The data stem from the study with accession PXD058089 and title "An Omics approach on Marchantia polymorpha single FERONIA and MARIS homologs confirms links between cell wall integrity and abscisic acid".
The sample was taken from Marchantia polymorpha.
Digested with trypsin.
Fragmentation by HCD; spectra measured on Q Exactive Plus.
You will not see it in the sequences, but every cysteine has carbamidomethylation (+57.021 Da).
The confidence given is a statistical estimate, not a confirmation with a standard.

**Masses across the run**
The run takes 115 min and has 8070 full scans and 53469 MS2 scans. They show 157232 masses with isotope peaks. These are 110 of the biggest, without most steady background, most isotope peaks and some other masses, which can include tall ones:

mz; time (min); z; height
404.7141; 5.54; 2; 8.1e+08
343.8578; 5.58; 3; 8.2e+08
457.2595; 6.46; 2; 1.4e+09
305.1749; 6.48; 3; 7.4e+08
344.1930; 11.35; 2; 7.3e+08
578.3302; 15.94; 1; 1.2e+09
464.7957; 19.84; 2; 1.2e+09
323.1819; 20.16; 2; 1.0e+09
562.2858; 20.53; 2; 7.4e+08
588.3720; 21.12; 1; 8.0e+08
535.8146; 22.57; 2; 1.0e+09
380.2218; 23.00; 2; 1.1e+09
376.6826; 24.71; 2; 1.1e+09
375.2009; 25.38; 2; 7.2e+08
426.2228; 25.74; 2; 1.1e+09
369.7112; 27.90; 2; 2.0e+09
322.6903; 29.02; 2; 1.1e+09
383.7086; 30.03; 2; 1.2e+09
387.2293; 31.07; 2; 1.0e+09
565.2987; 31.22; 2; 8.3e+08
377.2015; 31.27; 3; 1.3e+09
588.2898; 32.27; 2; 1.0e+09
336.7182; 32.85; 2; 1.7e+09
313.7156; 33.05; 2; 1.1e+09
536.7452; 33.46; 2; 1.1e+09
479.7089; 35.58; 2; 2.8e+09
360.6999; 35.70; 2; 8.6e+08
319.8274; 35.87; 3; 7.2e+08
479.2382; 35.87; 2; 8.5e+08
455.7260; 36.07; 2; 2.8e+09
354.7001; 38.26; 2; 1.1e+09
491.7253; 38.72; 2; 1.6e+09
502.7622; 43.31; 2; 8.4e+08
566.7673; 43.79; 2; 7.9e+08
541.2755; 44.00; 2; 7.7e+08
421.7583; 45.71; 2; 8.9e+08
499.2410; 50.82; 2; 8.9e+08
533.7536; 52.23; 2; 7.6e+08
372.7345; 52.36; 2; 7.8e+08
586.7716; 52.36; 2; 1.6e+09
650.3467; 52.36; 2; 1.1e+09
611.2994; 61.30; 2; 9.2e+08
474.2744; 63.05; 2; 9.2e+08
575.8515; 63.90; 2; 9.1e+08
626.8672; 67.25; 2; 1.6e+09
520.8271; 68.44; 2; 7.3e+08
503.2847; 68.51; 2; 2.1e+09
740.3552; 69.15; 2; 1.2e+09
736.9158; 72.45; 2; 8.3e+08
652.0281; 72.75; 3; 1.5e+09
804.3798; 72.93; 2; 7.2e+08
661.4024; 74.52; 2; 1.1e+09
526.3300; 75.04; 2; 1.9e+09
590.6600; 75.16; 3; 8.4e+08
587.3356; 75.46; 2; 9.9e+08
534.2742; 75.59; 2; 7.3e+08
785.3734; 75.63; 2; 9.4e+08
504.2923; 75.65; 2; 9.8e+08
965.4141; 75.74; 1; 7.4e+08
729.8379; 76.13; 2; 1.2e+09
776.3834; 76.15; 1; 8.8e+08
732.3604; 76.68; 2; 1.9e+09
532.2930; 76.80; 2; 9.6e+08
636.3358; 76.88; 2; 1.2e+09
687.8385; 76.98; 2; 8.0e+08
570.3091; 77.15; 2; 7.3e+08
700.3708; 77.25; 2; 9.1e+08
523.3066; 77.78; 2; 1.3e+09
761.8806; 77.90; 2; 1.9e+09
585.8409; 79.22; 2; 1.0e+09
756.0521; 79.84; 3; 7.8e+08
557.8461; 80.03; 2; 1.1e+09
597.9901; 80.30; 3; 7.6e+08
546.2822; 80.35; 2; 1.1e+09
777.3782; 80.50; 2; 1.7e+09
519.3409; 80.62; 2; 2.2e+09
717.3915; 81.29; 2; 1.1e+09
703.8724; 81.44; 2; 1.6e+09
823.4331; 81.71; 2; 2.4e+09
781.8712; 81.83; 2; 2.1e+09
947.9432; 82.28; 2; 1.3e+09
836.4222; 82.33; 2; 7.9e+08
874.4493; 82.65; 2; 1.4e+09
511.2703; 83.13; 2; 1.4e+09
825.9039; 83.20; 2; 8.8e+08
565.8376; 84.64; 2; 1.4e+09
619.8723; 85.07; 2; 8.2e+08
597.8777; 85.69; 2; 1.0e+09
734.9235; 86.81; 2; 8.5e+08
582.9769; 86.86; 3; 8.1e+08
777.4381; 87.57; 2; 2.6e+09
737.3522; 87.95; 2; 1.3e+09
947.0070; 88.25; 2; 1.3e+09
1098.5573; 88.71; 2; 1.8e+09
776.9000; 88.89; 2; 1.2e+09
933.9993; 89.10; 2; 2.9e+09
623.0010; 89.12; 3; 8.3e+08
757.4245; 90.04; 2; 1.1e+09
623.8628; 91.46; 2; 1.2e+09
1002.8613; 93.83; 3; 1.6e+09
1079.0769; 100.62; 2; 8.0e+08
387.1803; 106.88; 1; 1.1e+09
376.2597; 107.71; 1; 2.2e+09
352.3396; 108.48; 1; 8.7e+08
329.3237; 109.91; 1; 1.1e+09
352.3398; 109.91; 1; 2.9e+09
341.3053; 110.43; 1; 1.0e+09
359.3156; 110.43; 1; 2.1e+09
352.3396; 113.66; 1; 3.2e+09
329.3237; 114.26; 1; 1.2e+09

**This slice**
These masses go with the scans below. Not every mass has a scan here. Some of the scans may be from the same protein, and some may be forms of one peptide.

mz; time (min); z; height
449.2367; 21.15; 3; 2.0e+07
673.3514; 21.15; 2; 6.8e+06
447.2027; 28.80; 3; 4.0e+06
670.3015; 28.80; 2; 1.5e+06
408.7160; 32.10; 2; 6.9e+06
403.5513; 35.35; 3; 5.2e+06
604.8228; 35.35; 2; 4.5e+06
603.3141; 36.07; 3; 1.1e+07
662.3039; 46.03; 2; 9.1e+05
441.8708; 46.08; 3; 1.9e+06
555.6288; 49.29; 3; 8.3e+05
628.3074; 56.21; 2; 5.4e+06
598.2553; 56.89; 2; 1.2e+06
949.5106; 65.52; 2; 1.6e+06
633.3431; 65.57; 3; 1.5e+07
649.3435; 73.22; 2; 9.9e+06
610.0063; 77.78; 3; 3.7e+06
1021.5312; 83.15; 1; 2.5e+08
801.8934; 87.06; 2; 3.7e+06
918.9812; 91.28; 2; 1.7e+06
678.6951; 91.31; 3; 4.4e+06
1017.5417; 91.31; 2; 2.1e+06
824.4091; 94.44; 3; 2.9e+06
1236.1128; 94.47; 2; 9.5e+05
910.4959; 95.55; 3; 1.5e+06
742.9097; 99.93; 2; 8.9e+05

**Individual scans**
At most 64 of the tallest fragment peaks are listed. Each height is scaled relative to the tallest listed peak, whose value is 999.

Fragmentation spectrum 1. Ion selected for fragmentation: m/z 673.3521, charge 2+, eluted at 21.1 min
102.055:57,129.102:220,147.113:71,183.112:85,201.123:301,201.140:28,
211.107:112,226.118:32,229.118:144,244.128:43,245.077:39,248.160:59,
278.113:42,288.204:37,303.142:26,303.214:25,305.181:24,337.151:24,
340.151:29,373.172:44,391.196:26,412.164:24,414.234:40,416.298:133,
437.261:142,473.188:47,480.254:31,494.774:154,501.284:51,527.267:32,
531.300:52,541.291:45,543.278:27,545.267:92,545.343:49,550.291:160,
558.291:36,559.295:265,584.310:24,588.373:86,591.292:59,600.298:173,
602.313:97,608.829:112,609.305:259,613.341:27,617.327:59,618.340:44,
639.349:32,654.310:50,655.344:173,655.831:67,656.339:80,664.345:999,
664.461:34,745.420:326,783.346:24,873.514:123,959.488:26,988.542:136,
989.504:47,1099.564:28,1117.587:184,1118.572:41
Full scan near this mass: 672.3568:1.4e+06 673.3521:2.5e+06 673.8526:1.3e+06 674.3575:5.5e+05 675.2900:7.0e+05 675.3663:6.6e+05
Top hit: EVEDKAEELRK (prob. 99%)
Source protein: PCI domain-containing protein (AXG93_215s1240, A0A176W3S2)
Matched peaks: {"y1": 147.113, "y2": 303.214, "y3": 416.298, "y4": 545.343, "y6": 745.420, "y7": 873.514, "y7(2+)": 437.261, "y8": 988.542, "y8(2+)": 494.774, "y9": 1117.587, "y9(2+)": 559.295, "y10(2+)": 608.829, "b2": 229.118, "b4": 473.188, "b10(2+)": 600.298, "y1-18": 129.102, "y9-18": 1099.564, "y9-18(2+)": 550.291, "b2-18": 211.107, "b3-18": 340.151, "b6-18": 654.310, "b7-18": 783.346, "b10-18(2+)": 591.292, "a1": 102.055, "a2": 201.123, "prec-18(2+)": 664.345, "DK internal": 244.128, "ED internal": 245.077, "EDK internal": 373.172}

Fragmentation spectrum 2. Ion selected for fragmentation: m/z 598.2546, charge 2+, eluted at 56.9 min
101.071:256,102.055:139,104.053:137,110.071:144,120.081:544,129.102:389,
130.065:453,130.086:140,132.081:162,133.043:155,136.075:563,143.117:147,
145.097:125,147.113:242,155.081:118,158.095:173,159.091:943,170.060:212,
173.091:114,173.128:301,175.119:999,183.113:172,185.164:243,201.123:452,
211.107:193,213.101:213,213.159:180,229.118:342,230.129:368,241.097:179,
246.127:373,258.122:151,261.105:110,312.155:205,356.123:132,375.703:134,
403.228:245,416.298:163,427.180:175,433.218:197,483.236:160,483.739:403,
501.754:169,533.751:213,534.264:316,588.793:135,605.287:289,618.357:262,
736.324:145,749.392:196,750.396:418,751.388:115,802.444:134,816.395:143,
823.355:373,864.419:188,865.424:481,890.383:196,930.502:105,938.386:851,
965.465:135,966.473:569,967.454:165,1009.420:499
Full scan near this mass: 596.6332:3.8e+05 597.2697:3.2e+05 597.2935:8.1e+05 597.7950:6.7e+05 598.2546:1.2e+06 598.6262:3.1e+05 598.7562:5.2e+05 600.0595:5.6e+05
Top hit: WADSMSDIDR (prob. 99%)
Source protein: PCI domain-containing protein (AXG93_215s1240, A0A176W3S2)
Matched peaks: {"y1": 175.119, "y3": 403.228, "y5": 605.287, "y6": 736.324, "y7": 823.355, "y8": 938.386, "y9": 1009.420, "b2": 258.122, "a2": 230.129, "imm M": 104.053, "imm W": 159.091}

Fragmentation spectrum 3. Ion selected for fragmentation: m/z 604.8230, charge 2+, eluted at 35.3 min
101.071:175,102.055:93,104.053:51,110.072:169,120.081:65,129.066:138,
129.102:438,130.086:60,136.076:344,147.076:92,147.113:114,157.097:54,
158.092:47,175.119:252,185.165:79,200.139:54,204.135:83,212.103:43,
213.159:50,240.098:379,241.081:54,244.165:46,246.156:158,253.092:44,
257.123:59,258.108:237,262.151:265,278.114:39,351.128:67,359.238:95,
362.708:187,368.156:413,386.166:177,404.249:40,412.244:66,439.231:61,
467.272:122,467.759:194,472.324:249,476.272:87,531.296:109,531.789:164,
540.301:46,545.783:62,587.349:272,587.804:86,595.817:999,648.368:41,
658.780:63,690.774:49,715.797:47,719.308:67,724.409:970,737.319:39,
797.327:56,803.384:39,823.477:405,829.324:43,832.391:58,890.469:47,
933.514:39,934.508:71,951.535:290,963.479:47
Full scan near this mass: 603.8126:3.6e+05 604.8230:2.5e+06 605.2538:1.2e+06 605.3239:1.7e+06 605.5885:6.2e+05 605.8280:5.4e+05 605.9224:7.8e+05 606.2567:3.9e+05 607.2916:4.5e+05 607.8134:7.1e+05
Top hit: EQQVHDLIAR (prob. 99%)
Source protein: TRAM domain-containing protein (AXG93_725s1390, A0A176WED6)
Matched peaks: {"y1": 175.119, "y2": 246.156, "y3": 359.238, "y4": 472.324, "y5": 587.349, "y6": 724.409, "y6(2+)": 362.708, "y7": 823.477, "y7(2+)": 412.244, "y8": 951.535, "y8(2+)": 476.272, "y9(2+)": 540.301, "b2": 258.108, "b3": 386.166, "b6": 737.319, "b8": 963.479, "y1-17": 158.092, "y8-17": 934.508, "y8-17(2+)": 467.759, "y9-18(2+)": 531.296, "y9-17(2+)": 531.789, "b2-18": 240.098, "b2-17": 241.081, "b3-18": 368.156, "b6-18": 719.308, "b7-18": 832.391, "a1": 102.055, "prec-18(2+)": 595.817, "HD internal": 253.092, "QQ internal": 257.123, "imm Q": 101.071, "imm H": 110.072}

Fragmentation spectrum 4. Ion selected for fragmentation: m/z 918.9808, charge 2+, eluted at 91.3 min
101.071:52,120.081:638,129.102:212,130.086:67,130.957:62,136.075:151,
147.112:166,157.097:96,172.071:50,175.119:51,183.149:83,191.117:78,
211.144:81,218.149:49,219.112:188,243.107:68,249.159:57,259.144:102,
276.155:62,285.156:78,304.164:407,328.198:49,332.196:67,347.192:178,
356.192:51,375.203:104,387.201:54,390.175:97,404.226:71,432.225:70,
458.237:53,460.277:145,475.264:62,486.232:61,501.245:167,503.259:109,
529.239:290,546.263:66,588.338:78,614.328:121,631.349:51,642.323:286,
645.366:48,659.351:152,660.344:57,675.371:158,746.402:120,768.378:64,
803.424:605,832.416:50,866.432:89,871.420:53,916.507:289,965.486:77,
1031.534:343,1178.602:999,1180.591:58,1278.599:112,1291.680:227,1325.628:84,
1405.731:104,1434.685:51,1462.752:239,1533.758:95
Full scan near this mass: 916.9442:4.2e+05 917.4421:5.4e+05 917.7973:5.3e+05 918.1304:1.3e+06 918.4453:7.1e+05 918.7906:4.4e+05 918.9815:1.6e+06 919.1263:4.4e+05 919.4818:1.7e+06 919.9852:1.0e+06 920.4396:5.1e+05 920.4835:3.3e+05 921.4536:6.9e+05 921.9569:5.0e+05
Top hit: GVFAGNIFDLGASQLAEK (prob. 99%)
Source protein: Damage-control phosphatase ARMT1-like metal-binding domain-containing protein (MARPO_0021s0096, A0A2R6XDQ8)
Matched peaks: {"y1": 147.112, "y2": 276.155, "y3": 347.192, "y4": 460.277, "y5": 588.338, "y6": 675.371, "y7": 746.402, "y8": 803.424, "y9": 916.507, "y10": 1031.534, "y11": 1178.602, "y12": 1291.680, "y13": 1405.731, "y14": 1462.752, "b2": 157.097, "b3": 304.164, "b4": 375.203, "b5": 432.225, "b6": 546.263, "b7": 659.351, "y1-17": 130.086, "y16-17(2+)": 832.416, "b6-17": 529.239, "b7-17": 642.323, "a2": 129.102, "a5": 404.226, "GN internal": 172.071, "FA-28 internal": 191.117, "FA internal": 219.112, "AGN internal": 243.107, "GNI internal": 285.156, "AGNI internal": 356.192, "FAGN internal": 390.175, "imm Q": 101.071, "imm F": 120.081}

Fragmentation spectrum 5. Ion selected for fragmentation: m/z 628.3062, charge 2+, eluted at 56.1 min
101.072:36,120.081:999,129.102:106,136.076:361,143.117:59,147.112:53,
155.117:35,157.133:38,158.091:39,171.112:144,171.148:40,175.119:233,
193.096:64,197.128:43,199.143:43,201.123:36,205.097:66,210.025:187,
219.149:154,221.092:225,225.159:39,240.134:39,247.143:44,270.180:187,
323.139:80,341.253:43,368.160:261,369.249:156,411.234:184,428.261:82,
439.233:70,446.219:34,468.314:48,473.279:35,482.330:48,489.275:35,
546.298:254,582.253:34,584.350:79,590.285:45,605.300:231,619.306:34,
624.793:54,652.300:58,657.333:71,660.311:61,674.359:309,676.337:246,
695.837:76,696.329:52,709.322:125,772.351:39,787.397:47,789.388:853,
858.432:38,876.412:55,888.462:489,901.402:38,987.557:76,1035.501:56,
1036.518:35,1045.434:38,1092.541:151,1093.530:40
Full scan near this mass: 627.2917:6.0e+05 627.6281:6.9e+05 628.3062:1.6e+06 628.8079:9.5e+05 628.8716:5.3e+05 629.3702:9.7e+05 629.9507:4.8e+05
Top hit: YGFVDQGSNLR (prob. 99%)
Source protein: Signal peptidase complex subunit 3 (Mp_1g10810, A0AAF6ANS6)
Matched peaks: {"y1": 175.119, "y4": 489.275, "y5": 546.298, "y6": 674.359, "y7": 789.388, "y8": 888.462, "y10": 1092.541, "b2": 221.092, "b3": 368.160, "b5": 582.253, "y1-17": 158.091, "y6-17": 657.333, "y7-17": 772.351, "a2": 193.096, "prec-18(2+)": 619.306, "GF internal": 205.097, "FV-28 internal": 219.149, "FV internal": 247.143, "imm Q": 101.072, "imm F": 120.081, "imm Y": 136.076}
Probable co-eluting peptide: VAVVVLAGGQSTR (2+), giving b2 171.112, b3 270.180, b4 369.249, b5 468.314, y6 605.300, y7 676.337, y10 987.557

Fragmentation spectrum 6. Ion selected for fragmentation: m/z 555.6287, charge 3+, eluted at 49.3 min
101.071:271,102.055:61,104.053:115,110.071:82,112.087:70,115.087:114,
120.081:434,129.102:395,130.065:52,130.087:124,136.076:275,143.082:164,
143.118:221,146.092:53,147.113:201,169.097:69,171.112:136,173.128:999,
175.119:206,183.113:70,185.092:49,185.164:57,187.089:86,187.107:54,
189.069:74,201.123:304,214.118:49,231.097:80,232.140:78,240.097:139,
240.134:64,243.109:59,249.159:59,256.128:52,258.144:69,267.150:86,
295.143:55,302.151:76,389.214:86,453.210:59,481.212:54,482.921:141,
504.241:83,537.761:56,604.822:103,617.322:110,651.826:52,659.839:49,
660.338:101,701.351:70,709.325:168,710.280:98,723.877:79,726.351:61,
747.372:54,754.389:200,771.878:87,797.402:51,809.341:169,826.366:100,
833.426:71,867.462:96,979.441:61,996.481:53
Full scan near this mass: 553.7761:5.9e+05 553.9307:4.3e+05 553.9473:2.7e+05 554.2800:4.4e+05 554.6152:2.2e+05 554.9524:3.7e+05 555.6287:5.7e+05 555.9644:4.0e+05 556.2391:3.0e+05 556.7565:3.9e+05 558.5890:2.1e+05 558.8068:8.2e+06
Top hit: SLQQVNQIHLDNQK (prob. 99%)
Source protein: Uncharacterized protein (Mp_3g03090, A0AAF6AWX5)
Matched peaks: {"y1": 147.113, "y3": 389.214, "y4": 504.241, "y5": 617.322, "y6": 754.389, "y7": 867.462, "y10(2+)": 604.822, "b2": 201.123, "y1-18": 129.102, "y1-17": 130.087, "y2-17": 258.144, "y11-18(2+)": 659.839, "y11-17(2+)": 660.338, "y12-18(2+)": 723.877, "b2-18": 183.113, "a2": 173.128, "imm Q": 101.071, "imm H": 110.071}

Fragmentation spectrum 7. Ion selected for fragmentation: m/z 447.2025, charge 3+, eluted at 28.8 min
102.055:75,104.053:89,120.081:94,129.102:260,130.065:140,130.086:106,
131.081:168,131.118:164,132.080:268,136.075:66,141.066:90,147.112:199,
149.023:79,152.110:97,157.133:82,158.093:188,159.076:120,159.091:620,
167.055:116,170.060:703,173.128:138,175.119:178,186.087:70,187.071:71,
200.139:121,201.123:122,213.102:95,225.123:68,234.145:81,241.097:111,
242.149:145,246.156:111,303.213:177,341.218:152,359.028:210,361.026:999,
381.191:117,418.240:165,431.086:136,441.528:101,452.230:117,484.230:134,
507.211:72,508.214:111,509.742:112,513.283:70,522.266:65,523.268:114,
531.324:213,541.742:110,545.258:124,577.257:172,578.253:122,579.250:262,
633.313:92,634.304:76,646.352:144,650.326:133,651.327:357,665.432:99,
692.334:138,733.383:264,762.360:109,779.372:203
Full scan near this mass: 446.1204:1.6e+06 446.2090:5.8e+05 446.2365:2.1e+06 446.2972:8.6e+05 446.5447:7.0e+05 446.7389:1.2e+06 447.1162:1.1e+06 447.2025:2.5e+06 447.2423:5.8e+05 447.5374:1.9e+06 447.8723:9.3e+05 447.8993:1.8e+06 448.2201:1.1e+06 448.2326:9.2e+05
Top hit: WADSM[+15.9949]SDIDRK (prob. 99%)
Source protein: PCI domain-containing protein (AXG93_215s1240, A0A176W3S2)
Matched peaks: {"y1": 147.112, "y2": 303.213, "y2(2+)": 152.110, "y3": 418.240, "y4": 531.324, "y5": 646.352, "y6": 733.383, "y8(2+)": 484.230, "y9(2+)": 541.742, "y10(2+)": 577.257, "y1-18": 129.102, "y1-17": 130.086, "y8-64(2+)": 452.230, "y9-64(2+)": 509.742, "y10-64(2+)": 545.258, "prec-17(3+)": 441.528, "imm M": 104.053, "imm W": 159.091}

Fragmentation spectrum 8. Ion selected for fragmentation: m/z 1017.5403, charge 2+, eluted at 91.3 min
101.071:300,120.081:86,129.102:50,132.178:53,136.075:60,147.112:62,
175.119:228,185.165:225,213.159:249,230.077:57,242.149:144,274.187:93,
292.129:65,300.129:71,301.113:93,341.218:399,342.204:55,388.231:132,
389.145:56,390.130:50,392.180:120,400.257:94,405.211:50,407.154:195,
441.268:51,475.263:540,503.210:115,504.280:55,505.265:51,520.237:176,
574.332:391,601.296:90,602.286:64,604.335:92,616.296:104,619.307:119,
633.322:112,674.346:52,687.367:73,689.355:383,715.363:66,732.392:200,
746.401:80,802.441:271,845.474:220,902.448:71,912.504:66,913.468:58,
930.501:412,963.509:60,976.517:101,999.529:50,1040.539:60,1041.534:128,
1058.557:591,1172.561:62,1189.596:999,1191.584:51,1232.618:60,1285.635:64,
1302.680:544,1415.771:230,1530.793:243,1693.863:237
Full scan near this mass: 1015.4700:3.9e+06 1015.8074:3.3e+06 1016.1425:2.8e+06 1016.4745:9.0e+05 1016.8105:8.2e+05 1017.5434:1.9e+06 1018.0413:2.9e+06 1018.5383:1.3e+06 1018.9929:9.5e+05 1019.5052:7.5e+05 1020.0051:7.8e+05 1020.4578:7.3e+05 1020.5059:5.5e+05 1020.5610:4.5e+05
Top hit: VLQYDLLMQQLDVSNVR (prob. 99%)
Source protein: PCI domain-containing protein (AXG93_215s1240, A0A176W3S2)
Matched peaks: {"y1": 175.119, "y2": 274.187, "y3": 388.231, "y4": 475.263, "y5": 574.332, "y6": 689.355, "y7": 802.441, "y8": 930.501, "y9": 1058.557, "y10": 1189.596, "y11": 1302.680, "y12": 1415.771, "y13": 1530.793, "y14": 1693.863, "b2": 213.159, "b3": 341.218, "b4": 504.280, "b5": 619.307, "b6": 732.392, "b7": 845.474, "b8": 976.517, "y8-17": 913.468, "y9-18": 1040.539, "y9-17": 1041.534, "y10-17": 1172.561, "y15-18(2+)": 902.448, "b5-18": 601.296, "b5-17": 602.286, "b6-17": 715.363, "a2": 185.165, "LQ internal": 242.149, "QY internal": 292.129, "DLL internal": 342.204, "YDL internal": 392.180, "LQY internal": 405.211, "QYD internal": 407.154, "YDLL internal": 505.265, "LQYD internal": 520.237, "imm Q": 101.071, "imm Y": 136.075}

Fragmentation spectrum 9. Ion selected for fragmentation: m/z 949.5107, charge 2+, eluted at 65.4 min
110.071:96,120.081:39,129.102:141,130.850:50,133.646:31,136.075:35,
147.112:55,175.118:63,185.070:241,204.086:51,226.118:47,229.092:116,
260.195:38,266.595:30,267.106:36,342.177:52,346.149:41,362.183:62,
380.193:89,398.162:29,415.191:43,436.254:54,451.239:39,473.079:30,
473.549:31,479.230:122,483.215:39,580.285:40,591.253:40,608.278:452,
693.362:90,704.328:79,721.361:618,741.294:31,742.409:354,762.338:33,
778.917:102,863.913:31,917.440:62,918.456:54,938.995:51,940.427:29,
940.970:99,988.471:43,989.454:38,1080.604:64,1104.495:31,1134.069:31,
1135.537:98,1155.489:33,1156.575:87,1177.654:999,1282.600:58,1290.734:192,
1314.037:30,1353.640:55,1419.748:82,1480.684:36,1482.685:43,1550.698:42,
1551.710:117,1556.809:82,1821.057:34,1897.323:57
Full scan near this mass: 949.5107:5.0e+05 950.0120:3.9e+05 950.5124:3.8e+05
Top hit: NNIHELPPLQPQQELK (prob. 99%)
Source protein: PCI domain-containing protein (AXG93_215s1240, A0A176W3S2)
Matched peaks: {"y1": 147.112, "y2": 260.195, "y6": 742.409, "y9": 1080.604, "y10": 1177.654, "y11": 1290.734, "y13(2+)": 778.917, "b2": 229.092, "b3": 342.177, "b4": 479.230, "b5": 608.278, "b6": 721.361, "y1-18": 129.102, "b5-17": 591.253, "b6-17": 704.328, "a4": 451.239, "a5": 580.285, "a6": 693.362, "QP internal": 226.118, "HE internal": 267.106, "IHE-18 internal": 362.183, "IHE internal": 380.193, "PPLQ internal": 436.254, "PQQE internal": 483.215, "imm H": 110.071}

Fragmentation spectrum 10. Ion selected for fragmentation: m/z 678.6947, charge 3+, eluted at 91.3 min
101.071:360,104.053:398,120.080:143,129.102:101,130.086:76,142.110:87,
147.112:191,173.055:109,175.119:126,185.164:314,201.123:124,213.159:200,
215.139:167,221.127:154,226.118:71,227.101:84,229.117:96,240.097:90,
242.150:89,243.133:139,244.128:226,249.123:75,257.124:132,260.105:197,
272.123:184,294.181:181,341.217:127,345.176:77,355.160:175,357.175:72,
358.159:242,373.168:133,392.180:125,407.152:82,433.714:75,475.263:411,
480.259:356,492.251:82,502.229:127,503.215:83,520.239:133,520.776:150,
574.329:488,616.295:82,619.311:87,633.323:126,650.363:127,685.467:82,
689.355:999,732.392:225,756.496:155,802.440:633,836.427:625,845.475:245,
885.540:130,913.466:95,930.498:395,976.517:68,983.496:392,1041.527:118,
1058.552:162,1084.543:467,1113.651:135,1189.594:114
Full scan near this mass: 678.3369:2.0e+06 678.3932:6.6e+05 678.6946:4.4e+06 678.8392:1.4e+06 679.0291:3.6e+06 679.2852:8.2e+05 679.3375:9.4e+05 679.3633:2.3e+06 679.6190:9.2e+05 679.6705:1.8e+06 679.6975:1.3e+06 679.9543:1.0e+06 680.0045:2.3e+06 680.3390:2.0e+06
Same neutral mass as scan 8, at another charge and at about the same time. Shared peaks include scan 8's y1, y4, y5, y6, y7, y8, y9 and y10.
Top hit: VLQYDLLMQQLDVSNVR (prob. 99%)
Source protein: PCI domain-containing protein (AXG93_215s1240, A0A176W3S2)
Matched peaks: {"y1": 175.119, "y4": 475.263, "y5": 574.329, "y6": 689.355, "y7": 802.440, "y8": 930.498, "y9": 1058.552, "y10": 1189.594, "b2": 213.159, "b3": 341.217, "b5": 619.311, "b6": 732.392, "b7": 845.475, "b8": 976.517, "y8-17": 913.466, "y9-17": 1041.527, "y9-18(2+)": 520.776, "a2": 185.164, "DL-28 internal": 201.123, "DL internal": 229.117, "LQ internal": 242.150, "QQ internal": 257.124, "MQ internal": 260.105, "QLD internal": 357.175, "YDL internal": 392.180, "QYD internal": 407.152, "LQYD internal": 520.239, "imm Q": 101.071, "imm M": 104.053}
Probable co-eluting peptide: LEDLEAIAAIVAK (2+), giving y1 147.112, b2 243.133, b3 358.159, y8 756.496, y9 885.540, y11 1113.651

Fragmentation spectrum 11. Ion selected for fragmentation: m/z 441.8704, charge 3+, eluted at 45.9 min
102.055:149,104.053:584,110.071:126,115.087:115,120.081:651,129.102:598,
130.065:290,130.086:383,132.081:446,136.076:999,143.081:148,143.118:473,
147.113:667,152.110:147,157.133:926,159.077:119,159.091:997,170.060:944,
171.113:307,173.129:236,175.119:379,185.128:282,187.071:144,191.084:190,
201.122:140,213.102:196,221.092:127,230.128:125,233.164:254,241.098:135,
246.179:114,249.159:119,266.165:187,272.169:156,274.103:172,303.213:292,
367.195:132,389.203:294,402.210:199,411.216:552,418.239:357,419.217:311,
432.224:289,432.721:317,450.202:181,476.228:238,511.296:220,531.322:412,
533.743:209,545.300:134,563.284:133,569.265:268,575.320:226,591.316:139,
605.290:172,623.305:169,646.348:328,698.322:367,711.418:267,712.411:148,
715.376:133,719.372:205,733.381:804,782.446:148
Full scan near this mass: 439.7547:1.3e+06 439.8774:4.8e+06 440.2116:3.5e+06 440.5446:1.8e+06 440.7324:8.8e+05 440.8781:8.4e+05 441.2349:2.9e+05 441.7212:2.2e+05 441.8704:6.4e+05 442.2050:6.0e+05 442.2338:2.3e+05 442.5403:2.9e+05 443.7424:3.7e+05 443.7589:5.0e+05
Against scan 7, this peptide measures about 16.00 Da lighter. The peaks in common include scan 7's y1, y2, y2(2+), y3, y4, y5 and y6. Moved by the same mass, divided by the ion's charge: that scan's y8(2+) to 476.228, y9(2+) to 533.743, y10(2+) to 569.265.
Top hit: WADSMSDIDRK (prob. 99%)
Source protein: PCI domain-containing protein (AXG93_215s1240, A0A176W3S2)
Matched peaks: {"y1": 147.113, "y2": 303.213, "y2(2+)": 152.110, "y3": 418.239, "y4": 531.322, "y4(2+)": 266.165, "y5": 646.348, "y6": 733.381, "y6(2+)": 367.195, "y8(2+)": 476.228, "y9(2+)": 533.743, "y10(2+)": 569.265, "y1-18": 129.102, "y1-17": 130.086, "y6-18": 715.376, "a2": 230.128, "ADS internal": 274.103, "imm M": 104.053, "imm W": 159.091}

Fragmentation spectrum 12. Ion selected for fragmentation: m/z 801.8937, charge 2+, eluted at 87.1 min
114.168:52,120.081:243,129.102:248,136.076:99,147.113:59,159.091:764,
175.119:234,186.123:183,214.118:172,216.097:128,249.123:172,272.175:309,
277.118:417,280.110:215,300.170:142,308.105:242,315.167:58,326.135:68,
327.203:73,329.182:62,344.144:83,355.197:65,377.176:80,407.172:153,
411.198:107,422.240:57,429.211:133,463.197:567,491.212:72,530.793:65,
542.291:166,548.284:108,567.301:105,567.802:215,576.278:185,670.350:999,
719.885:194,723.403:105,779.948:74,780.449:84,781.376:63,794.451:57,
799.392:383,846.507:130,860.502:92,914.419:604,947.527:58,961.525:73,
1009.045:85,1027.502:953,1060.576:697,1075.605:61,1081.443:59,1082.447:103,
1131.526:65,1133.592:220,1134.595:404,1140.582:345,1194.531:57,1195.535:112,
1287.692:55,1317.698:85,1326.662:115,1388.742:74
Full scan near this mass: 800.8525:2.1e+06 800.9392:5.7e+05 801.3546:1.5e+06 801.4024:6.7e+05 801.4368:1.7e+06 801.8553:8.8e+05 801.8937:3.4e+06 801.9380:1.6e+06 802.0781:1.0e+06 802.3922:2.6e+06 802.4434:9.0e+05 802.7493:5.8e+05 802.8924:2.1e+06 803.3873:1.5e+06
Top hit: FEWILDEPPVSDR (prob. 99%)
Source protein: Plant synaptotagmin (AXG93_4510s1180, A0A176WG74)
Matched peaks: {"y1": 175.119, "y3": 377.176, "y6": 670.350, "y7": 799.392, "y8": 914.419, "y9": 1027.502, "y10": 1140.582, "y11": 1326.662, "b2": 277.118, "b3": 463.197, "b4": 576.278, "y7-18": 781.376, "a2": 249.123, "a4": 548.284, "WI-28 internal": 272.175, "WI internal": 300.170, "EWI internal": 429.211, "imm F": 120.081, "imm W": 159.091}

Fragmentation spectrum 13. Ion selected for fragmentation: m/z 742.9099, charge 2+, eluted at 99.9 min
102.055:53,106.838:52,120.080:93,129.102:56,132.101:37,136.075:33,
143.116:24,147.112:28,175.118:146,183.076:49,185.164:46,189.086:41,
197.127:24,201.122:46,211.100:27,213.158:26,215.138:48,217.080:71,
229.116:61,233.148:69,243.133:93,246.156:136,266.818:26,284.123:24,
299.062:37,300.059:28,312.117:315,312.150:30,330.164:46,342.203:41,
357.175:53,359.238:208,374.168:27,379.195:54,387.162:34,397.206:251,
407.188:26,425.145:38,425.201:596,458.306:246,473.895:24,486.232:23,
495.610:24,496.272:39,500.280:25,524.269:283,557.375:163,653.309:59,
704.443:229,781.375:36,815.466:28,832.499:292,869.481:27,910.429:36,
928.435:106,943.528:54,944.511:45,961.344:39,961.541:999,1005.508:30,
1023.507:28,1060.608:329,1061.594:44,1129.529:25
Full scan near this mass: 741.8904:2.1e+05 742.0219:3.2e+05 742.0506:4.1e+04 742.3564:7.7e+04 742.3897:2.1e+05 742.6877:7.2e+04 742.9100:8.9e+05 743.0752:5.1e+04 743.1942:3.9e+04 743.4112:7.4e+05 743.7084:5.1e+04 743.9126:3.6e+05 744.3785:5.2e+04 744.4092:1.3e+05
Top hit: [-17.0265]-QAELVEQFVVLAR (prob. 99%)
Source protein: PCI domain-containing protein (AXG93_215s1240, A0A176W3S2)
Matched peaks: {"y1": 175.118, "y2": 246.156, "y3": 359.238, "y4": 458.306, "y5": 557.375, "y6": 704.443, "y7": 832.499, "y8": 961.541, "y9": 1060.608, "b2": 183.076, "b3": 312.117, "b4": 425.201, "b5": 524.269, "b6": 653.309, "b7": 781.375, "b8": 928.435, "y7-17": 815.466, "y8-18": 943.528, "y8-17": 944.511, "b4-18": 407.188, "b8-18": 910.429, "a3": 284.123, "a4": 397.206, "a5": 496.272, "LV-28 internal": 185.164, "VE-28 internal": 201.122, "LV internal": 213.158, "EL-28 internal": 215.138, "VE internal": 229.116, "EL internal": 243.133, "ELV internal": 342.203, "VEQ internal": 357.175, "imm E": 102.055, "imm F": 120.080}

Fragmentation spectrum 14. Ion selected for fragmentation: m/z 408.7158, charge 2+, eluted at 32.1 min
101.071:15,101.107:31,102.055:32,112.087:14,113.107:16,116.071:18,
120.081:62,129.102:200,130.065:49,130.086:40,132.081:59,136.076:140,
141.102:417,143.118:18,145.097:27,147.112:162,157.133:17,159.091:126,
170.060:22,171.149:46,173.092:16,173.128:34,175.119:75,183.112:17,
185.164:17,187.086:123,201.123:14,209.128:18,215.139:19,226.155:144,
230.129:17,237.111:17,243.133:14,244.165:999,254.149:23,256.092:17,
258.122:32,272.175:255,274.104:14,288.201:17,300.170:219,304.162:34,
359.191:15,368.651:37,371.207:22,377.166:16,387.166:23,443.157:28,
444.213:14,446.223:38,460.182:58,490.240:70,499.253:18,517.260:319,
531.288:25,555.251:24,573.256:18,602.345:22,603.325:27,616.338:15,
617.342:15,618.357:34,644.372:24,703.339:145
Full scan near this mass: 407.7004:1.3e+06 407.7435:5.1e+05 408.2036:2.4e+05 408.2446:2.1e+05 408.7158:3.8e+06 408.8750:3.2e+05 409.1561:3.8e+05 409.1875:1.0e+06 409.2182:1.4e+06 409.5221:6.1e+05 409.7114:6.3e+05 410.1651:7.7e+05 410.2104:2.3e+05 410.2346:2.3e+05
Top hit: LWASDPK (prob. 99%)
Source protein: non-specific serine/threonine protein kinase (AXG93_285s1220, A0A176VTL0)
Matched peaks: {"y1": 147.112, "y2": 244.165, "y3": 359.191, "y4": 446.223, "y5": 517.260, "y6": 703.339, "b2": 300.170, "b3": 371.207, "y1-18": 129.102, "y1-17": 130.086, "y2-18": 226.155, "y5-18": 499.253, "b5-18": 555.251, "a2": 272.175, "WA-28 internal": 230.129, "ASD-18 internal": 256.092, "WA internal": 258.122, "ASD internal": 274.104, "WASD internal": 460.182, "imm K": 101.107, "imm W": 159.091}

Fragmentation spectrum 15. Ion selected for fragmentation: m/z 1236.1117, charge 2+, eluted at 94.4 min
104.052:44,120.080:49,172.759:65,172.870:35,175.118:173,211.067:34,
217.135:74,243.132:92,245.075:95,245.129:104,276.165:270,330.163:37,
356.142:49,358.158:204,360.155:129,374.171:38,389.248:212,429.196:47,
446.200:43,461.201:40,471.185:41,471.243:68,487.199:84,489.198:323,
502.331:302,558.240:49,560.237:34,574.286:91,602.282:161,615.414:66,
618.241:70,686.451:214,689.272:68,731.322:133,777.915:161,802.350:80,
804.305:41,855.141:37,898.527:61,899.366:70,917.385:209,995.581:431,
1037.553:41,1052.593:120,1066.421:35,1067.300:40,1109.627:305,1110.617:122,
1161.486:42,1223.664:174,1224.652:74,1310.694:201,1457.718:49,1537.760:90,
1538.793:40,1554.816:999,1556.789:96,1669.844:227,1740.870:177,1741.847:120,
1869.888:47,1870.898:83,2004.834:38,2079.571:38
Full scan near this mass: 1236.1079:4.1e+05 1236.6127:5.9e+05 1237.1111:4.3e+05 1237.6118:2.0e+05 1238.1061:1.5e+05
Top hit: MLDELEADPFSNGGPPDAILLTR (prob. 99%)
Source protein: Damage-control phosphatase ARMT1-like metal-binding domain-containing protein (MARPO_0021s0096, A0A2R6XDQ8)
Matched peaks: {"y1": 175.118, "y2": 276.165, "y3": 389.248, "y4": 502.331, "y5": 615.414, "y6": 686.451, "y8": 898.527, "y9": 995.581, "y10": 1052.593, "y11": 1109.627, "y12": 1223.664, "y13": 1310.694, "y15": 1554.816, "y15(2+)": 777.915, "y16": 1669.844, "y17": 1740.870, "b2": 245.129, "b3": 360.155, "b4": 489.198, "b5": 602.282, "b6": 731.322, "b8": 917.385, "b4-18": 471.185, "a2": 217.135, "a4": 461.201, "a5": 574.286, "EL internal": 243.132, "DE internal": 245.075, "LDE internal": 358.158, "LEAD internal": 429.196, "PFSN internal": 446.200, "LDEL internal": 471.243, "DELE internal": 487.199, "imm M": 104.052, "imm F": 120.080}

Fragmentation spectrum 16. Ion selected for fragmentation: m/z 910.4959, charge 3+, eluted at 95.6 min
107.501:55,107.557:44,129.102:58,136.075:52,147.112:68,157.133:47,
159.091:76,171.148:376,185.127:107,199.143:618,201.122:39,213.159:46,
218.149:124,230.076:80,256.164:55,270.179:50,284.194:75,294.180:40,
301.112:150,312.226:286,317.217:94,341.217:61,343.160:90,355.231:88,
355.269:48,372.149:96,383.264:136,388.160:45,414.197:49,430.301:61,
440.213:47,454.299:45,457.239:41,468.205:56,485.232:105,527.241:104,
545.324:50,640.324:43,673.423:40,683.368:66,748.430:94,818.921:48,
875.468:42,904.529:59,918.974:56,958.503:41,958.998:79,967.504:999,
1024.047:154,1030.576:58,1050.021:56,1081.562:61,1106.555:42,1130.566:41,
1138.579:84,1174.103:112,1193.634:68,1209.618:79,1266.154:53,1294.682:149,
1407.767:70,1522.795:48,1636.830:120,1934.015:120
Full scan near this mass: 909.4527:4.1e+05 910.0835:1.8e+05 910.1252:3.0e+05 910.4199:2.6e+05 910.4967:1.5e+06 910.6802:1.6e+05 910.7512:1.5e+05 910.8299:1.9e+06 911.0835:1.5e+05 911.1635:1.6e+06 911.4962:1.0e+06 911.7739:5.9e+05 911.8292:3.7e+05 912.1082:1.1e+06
Top hit: VVLAANDLPSINDITYDELKDIVAK (prob. 99%)
Source protein: Damage-control phosphatase ARMT1-like metal-binding domain-containing protein (MARPO_0021s0096, A0A2R6XDQ8)
Matched peaks: {"y1": 147.112, "y2": 218.149, "y3": 317.217, "y4": 430.301, "y5": 545.324, "y6": 673.423, "y9": 1030.576, "y10": 1193.634, "y11": 1294.682, "y12": 1407.767, "y13": 1522.795, "y14": 1636.830, "y14(2+)": 818.921, "y15(2+)": 875.468, "y16(2+)": 918.974, "y17": 1934.015, "y17(2+)": 967.504, "y18(2+)": 1024.047, "y19(2+)": 1081.562, "y20(2+)": 1138.579, "y21(2+)": 1174.103, "y22(2+)": 1209.618, "y23(2+)": 1266.154, "b2": 199.143, "b3": 312.226, "b4": 383.264, "b5": 454.299, "b7": 683.368, "y1-18": 129.102, "y2-17": 201.122, "y17-18(2+)": 958.503, "y17-17(2+)": 958.998, "a2": 171.148, "a4": 355.269, "LA-28 internal": 157.133, "LA internal": 185.127, "VL internal": 213.159, "ND internal": 230.076, "LAA internal": 256.164, "VLA internal": 284.194, "AND internal": 301.112, "NDL internal": 343.160, "VLAA internal": 355.231, "AAND internal": 372.149, "ANDL internal": 414.197, "NDLP internal": 440.213, "PSIND internal": 527.241, "PSINDI internal": 640.324, "imm Y": 136.075}

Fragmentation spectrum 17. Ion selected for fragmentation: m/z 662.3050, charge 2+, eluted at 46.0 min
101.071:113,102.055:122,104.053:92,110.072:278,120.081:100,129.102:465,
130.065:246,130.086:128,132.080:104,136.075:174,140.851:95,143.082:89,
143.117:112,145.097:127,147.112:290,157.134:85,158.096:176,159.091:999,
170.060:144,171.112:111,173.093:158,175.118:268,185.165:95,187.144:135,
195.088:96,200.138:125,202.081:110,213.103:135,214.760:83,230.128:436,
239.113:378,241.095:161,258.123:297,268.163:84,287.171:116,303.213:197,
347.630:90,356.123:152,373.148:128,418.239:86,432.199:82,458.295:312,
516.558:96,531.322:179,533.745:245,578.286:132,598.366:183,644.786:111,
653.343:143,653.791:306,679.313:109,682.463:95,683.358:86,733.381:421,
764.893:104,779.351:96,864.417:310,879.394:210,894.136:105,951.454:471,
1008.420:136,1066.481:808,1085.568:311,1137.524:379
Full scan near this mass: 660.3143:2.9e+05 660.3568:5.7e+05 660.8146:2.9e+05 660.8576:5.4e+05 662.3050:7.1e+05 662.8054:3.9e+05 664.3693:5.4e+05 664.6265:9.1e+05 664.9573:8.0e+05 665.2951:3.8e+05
The same neutral mass as scan 11, at another charge and at about the same time. The peaks in common include scan 11's y1, y2, y3, y4, y6 and y9(2+).
Top hit: WADSMSDIDRK (prob. 99%)
Source protein: PCI domain-containing protein (AXG93_215s1240, A0A176W3S2)
Matched peaks: {"y1": 147.112, "y2": 303.213, "y3": 418.239, "y4": 531.322, "y6": 733.381, "y7": 864.417, "y8": 951.454, "y9": 1066.481, "y9(2+)": 533.745, "y10": 1137.524, "b2": 258.123, "b3": 373.148, "y1-18": 129.102, "y1-17": 130.086, "a2": 230.128, "prec-17(2+)": 653.791, "imm M": 104.053, "imm W": 159.091}

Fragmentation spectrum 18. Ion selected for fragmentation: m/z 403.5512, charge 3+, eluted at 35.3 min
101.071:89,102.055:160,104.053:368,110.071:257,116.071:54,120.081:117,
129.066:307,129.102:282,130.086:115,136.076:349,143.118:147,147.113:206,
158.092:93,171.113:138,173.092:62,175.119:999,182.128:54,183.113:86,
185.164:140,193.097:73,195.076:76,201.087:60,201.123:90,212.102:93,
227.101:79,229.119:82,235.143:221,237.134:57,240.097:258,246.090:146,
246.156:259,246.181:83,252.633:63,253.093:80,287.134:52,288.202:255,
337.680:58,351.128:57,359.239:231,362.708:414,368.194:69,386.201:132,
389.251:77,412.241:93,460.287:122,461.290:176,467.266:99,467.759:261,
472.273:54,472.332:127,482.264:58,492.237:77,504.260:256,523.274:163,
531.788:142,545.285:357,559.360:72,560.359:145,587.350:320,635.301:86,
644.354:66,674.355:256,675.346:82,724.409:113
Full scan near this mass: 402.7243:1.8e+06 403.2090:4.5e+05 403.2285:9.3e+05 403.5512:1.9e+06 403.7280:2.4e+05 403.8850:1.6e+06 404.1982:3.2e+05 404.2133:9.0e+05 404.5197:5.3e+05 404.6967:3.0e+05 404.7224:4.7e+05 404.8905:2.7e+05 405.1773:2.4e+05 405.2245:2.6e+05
The same neutral mass as scan 3, at another charge and at about the same time. The peaks in common include that scan's y1, y2, y3, y5, y6, y6(2+) and y7(2+).
Top hit: EQQVHDLIAR (prob. 99%)
Source protein: TRAM domain-containing protein (AXG93_725s1390, A0A176WED6)
Matched peaks: {"y1": 175.119, "y2": 246.156, "y3": 359.239, "y5": 587.350, "y6": 724.409, "y6(2+)": 362.708, "y7(2+)": 412.241, "y1-17": 158.092, "y8-18(2+)": 467.266, "y8-17(2+)": 467.759, "y9-17(2+)": 531.788, "b2-18": 240.097, "a1": 102.055, "imm Q": 101.071, "imm H": 110.071}

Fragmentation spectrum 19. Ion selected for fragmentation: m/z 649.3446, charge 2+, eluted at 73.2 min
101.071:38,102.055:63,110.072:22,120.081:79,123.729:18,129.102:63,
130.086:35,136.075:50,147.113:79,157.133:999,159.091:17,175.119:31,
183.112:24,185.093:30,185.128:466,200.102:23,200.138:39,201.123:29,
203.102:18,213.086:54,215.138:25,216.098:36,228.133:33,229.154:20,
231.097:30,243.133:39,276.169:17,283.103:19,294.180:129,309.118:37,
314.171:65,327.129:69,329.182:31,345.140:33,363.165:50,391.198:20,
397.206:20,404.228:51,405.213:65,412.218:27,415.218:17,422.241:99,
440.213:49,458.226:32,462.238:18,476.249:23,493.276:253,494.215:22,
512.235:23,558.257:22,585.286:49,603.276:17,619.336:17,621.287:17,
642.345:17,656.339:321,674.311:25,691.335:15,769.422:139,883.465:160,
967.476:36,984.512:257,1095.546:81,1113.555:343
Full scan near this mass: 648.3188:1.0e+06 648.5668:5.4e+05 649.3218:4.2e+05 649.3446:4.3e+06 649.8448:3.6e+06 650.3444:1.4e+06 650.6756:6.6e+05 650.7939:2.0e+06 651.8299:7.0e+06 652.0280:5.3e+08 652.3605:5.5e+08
Top hit: AIETNLYAQFK (prob. 99%)
Source protein: Damage-control phosphatase ARMT1-like metal-binding domain-containing protein (MARPO_0021s0096, A0A2R6XDQ8)
Matched peaks: {"y1": 147.113, "y2": 294.180, "y3": 422.241, "y4": 493.276, "y5": 656.339, "y6": 769.422, "y7": 883.465, "y8": 984.512, "y9": 1113.555, "b2": 185.128, "b3": 314.171, "b4": 415.218, "b6": 642.345, "y1-18": 129.102, "y1-17": 130.086, "y2-18": 276.169, "y3-18": 404.228, "y3-17": 405.213, "y4-17": 476.249, "y9-18": 1095.546, "b4-18": 397.206, "b5-17": 512.235, "a2": 157.133, "AQ internal": 200.102, "NL-28 internal": 200.138, "ET-28 internal": 203.102, "ET-18 internal": 213.086, "IE-28 internal": 215.138, "TN internal": 216.098, "NL internal": 228.133, "ET internal": 231.097, "IE internal": 243.133, "ETN-18 internal": 327.129, "TNL internal": 329.182, "ETN internal": 345.140, "YAQ internal": 363.165, "NLY internal": 391.198, "IETN internal": 458.226, "imm Q": 101.071, "imm E": 102.055, "imm F": 120.081, "imm Y": 136.075}

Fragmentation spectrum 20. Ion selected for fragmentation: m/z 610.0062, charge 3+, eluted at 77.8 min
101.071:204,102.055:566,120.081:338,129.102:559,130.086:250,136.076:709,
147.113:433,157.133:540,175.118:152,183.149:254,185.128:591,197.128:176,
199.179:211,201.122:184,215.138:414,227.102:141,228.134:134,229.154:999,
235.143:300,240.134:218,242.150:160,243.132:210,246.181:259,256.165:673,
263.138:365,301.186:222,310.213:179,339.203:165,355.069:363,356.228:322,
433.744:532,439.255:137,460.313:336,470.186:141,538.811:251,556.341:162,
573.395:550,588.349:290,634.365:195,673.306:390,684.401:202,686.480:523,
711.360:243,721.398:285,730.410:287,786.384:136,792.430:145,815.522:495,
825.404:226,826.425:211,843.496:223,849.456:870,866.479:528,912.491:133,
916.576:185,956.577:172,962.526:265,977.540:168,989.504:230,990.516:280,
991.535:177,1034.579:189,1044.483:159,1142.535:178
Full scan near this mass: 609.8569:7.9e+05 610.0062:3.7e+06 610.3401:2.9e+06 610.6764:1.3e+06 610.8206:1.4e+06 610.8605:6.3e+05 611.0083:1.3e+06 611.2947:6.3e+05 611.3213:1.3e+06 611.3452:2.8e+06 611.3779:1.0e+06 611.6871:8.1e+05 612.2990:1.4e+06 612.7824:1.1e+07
Top hit: KLNPEENSTEILTLVK (prob. 99%)
Source protein: Plant synaptotagmin (AXG93_4510s1180, A0A176WG74)
Matched peaks: {"y1": 147.113, "y2": 246.181, "y4": 460.313, "y5": 573.395, "y6": 686.480, "y7": 815.522, "y8": 916.576, "b3": 356.228, "b6": 711.360, "b7": 825.404, "b10": 1142.535, "y1-18": 129.102, "y1-17": 130.086, "y2-17": 229.154, "b3-17": 339.203, "NPEE internal": 470.186, "imm E": 102.055}

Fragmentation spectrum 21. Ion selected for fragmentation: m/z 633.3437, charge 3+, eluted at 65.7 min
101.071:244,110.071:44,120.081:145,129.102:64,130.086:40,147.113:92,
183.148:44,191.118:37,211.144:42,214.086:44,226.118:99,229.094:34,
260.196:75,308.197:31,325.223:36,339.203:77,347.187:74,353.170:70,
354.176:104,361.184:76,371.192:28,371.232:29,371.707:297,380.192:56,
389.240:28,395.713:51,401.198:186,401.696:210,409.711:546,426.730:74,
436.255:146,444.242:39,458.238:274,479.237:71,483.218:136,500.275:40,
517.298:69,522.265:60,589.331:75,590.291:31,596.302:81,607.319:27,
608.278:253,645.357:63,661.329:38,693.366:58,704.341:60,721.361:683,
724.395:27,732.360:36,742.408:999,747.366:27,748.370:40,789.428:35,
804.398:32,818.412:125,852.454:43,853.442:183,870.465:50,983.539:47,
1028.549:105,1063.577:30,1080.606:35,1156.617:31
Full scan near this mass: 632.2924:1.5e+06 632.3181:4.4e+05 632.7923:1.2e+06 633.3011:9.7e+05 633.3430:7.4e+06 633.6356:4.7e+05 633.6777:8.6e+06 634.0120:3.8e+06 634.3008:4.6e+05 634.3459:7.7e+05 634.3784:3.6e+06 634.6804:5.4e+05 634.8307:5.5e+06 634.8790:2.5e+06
The same neutral mass as scan 9, in a different charge state and at about the same time. The peaks in common include scan 9's b2, b4, b5, b6, y1, y2, y6 and y9.
Top hit: NNIHELPPLQPQQELK (prob. 99%)
Source protein: PCI domain-containing protein (AXG93_215s1240, A0A176W3S2)
Matched peaks: {"y1": 147.113, "y2": 260.196, "y3": 389.240, "y4": 517.298, "y5": 645.357, "y6": 742.408, "y6(2+)": 371.707, "y7": 870.465, "y9": 1080.606, "y10(2+)": 589.331, "b2": 229.094, "b4": 479.237, "b5": 608.278, "b6": 721.361, "b6(2+)": 361.184, "b7": 818.412, "b7(2+)": 409.711, "b8(2+)": 458.238, "b9": 1028.549, "b10": 1156.617, "y1-18": 129.102, "y1-17": 130.086, "y3-18": 371.232, "y4-17": 500.275, "y6-18": 724.395, "y7-18": 852.454, "y7-17": 853.442, "y7-18(2+)": 426.730, "y9-17": 1063.577, "b6-17": 704.341, "b7-17(2+)": 401.198, "a6": 693.366, "LP-28 internal": 183.148, "LP internal": 211.144, "QP internal": 226.118, "LPP internal": 308.197, "PLQ internal": 339.203, "QPQ internal": 354.176, "QEL internal": 371.192, "IHE internal": 380.192, "PPLQ internal": 436.255, "PQQE internal": 483.218, "PQQEL internal": 596.302, "imm Q": 101.071, "imm H": 110.071}

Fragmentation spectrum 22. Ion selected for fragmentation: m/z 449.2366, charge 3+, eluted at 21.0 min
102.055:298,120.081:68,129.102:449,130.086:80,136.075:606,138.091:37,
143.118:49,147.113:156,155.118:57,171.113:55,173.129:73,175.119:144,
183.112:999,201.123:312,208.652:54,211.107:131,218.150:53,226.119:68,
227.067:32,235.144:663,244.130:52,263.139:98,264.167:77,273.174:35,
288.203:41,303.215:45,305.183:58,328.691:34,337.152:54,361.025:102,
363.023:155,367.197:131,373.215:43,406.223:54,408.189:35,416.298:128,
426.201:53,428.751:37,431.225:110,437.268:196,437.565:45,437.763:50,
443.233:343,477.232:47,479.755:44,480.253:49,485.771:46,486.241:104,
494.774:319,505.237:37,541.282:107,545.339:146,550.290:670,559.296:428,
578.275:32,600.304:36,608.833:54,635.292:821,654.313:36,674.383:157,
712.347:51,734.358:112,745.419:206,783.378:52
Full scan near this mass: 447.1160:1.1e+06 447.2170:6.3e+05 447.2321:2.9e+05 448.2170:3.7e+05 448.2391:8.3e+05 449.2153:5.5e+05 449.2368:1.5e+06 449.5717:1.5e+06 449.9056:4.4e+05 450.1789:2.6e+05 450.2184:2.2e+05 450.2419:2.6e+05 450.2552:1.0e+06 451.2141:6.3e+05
Same neutral mass as scan 1, in a different charge state and at about the same time. Recurring here: scan 1's y1, y2, y3, y4, y6, y8(2+), y9(2+) and y10(2+).
Top hit: EVEDKAEELRK (prob. 99%)
Source protein: PCI domain-containing protein (AXG93_215s1240, A0A176W3S2)
Matched peaks: {"y1": 147.113, "y2": 303.215, "y3": 416.298, "y3(2+)": 208.652, "y4": 545.339, "y4(2+)": 273.174, "y5": 674.383, "y6": 745.419, "y6(2+)": 373.215, "y8(2+)": 494.774, "y9(2+)": 559.296, "y10(2+)": 608.833, "y10(3+)": 406.223, "b10(2+)": 600.304, "y1-18": 129.102, "y1-17": 130.086, "y4-18(2+)": 264.167, "y5-18(2+)": 328.691, "y7-17(2+)": 428.751, "y8-18(2+)": 485.771, "y9-18(2+)": 550.290, "b2-18": 211.107, "b6-18": 654.313, "a1": 102.055, "a2": 201.123, "prec-18(3+)": 443.233, "DK internal": 244.130}

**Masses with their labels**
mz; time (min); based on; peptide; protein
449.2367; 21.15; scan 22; EVEDKAEELRK; PCI domain-containing protein (A0A176W3S2)
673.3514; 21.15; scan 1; EVEDKAEELRK; PCI domain-containing protein (A0A176W3S2)
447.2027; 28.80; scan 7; WADSM[+15.9949]SDIDRK; PCI domain-containing protein (A0A176W3S2)
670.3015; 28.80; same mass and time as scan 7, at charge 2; WADSM[+15.9949]SDIDRK; PCI domain-containing protein (A0A176W3S2)
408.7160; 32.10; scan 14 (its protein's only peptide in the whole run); LWASDPK; non-specific serine/threonine protein kinase (A0A176VTL0) (rests on one peptide)
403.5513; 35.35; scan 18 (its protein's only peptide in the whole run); EQQVHDLIAR; TRAM domain-containing protein (A0A176WED6) (rests on one peptide)
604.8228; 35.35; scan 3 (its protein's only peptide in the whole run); EQQVHDLIAR; TRAM domain-containing protein (A0A176WED6) (rests on one peptide)
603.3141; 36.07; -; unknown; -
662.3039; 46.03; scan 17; WADSMSDIDRK; PCI domain-containing protein (A0A176W3S2)
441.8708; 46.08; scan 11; WADSMSDIDRK; PCI domain-containing protein (A0A176W3S2)
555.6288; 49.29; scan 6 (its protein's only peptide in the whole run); SLQQVNQIHLDNQK; Uncharacterized protein (A0AAF6AWX5) (rests on one peptide)
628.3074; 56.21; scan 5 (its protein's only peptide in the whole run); YGFVDQGSNLR; Signal peptidase complex subunit 3 (A0AAF6ANS6) (rests on one peptide)
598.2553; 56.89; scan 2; WADSMSDIDR; PCI domain-containing protein (A0A176W3S2)
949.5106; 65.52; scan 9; NNIHELPPLQPQQELK; PCI domain-containing protein (A0A176W3S2)
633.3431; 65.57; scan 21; NNIHELPPLQPQQELK; PCI domain-containing protein (A0A176W3S2)
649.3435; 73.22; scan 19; AIETNLYAQFK; Damage-control phosphatase ARMT1-like metal-binding domain-containing protein (A0A2R6XDQ8)
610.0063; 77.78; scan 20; KLNPEENSTEILTLVK; Plant synaptotagmin (A0A176WG74)
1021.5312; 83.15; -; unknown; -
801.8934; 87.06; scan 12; FEWILDEPPVSDR; Plant synaptotagmin (A0A176WG74)
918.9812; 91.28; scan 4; GVFAGNIFDLGASQLAEK; Damage-control phosphatase ARMT1-like metal-binding domain-containing protein (A0A2R6XDQ8)
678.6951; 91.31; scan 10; VLQYDLLMQQLDVSNVR; PCI domain-containing protein (A0A176W3S2)
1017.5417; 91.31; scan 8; VLQYDLLMQQLDVSNVR; PCI domain-containing protein (A0A176W3S2)
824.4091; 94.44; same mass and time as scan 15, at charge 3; MLDELEADPFSNGGPPDAILLTR; Damage-control phosphatase ARMT1-like metal-binding domain-containing protein (A0A2R6XDQ8)
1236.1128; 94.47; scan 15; MLDELEADPFSNGGPPDAILLTR; Damage-control phosphatase ARMT1-like metal-binding domain-containing protein (A0A2R6XDQ8)
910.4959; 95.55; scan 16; VVLAANDLPSINDITYDELKDIVAK; Damage-control phosphatase ARMT1-like metal-binding domain-containing protein (A0A2R6XDQ8)
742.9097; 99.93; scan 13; [-17.0265]-QAELVEQFVVLAR; PCI domain-containing protein (A0A176W3S2)

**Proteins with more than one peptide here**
- Scans 1, 2, 7, 8, 9, 10, 11, 13, 17, 21 and 22: 6 peptides of PCI domain-containing protein (AXG93_215s1240, A0A176W3S2). These scans cover residues 7-19, 110-125, 140-156, 210-220 and 224-234 of its 374 residues.
- Scans 4, 15, 16 and 19: 4 peptides of Damage-control phosphatase ARMT1-like metal-binding domain-containing protein (MARPO_0021s0096, A0A2R6XDQ8). These scans cover residues 82-104, 157-174, 243-267 and 324-334 of its 368 residues.
- Scans 12 and 20: 2 peptides of Plant synaptotagmin (AXG93_4510s1180, A0A176WG74). These scans cover residues 351-366 and 468-480 of its 553 residues.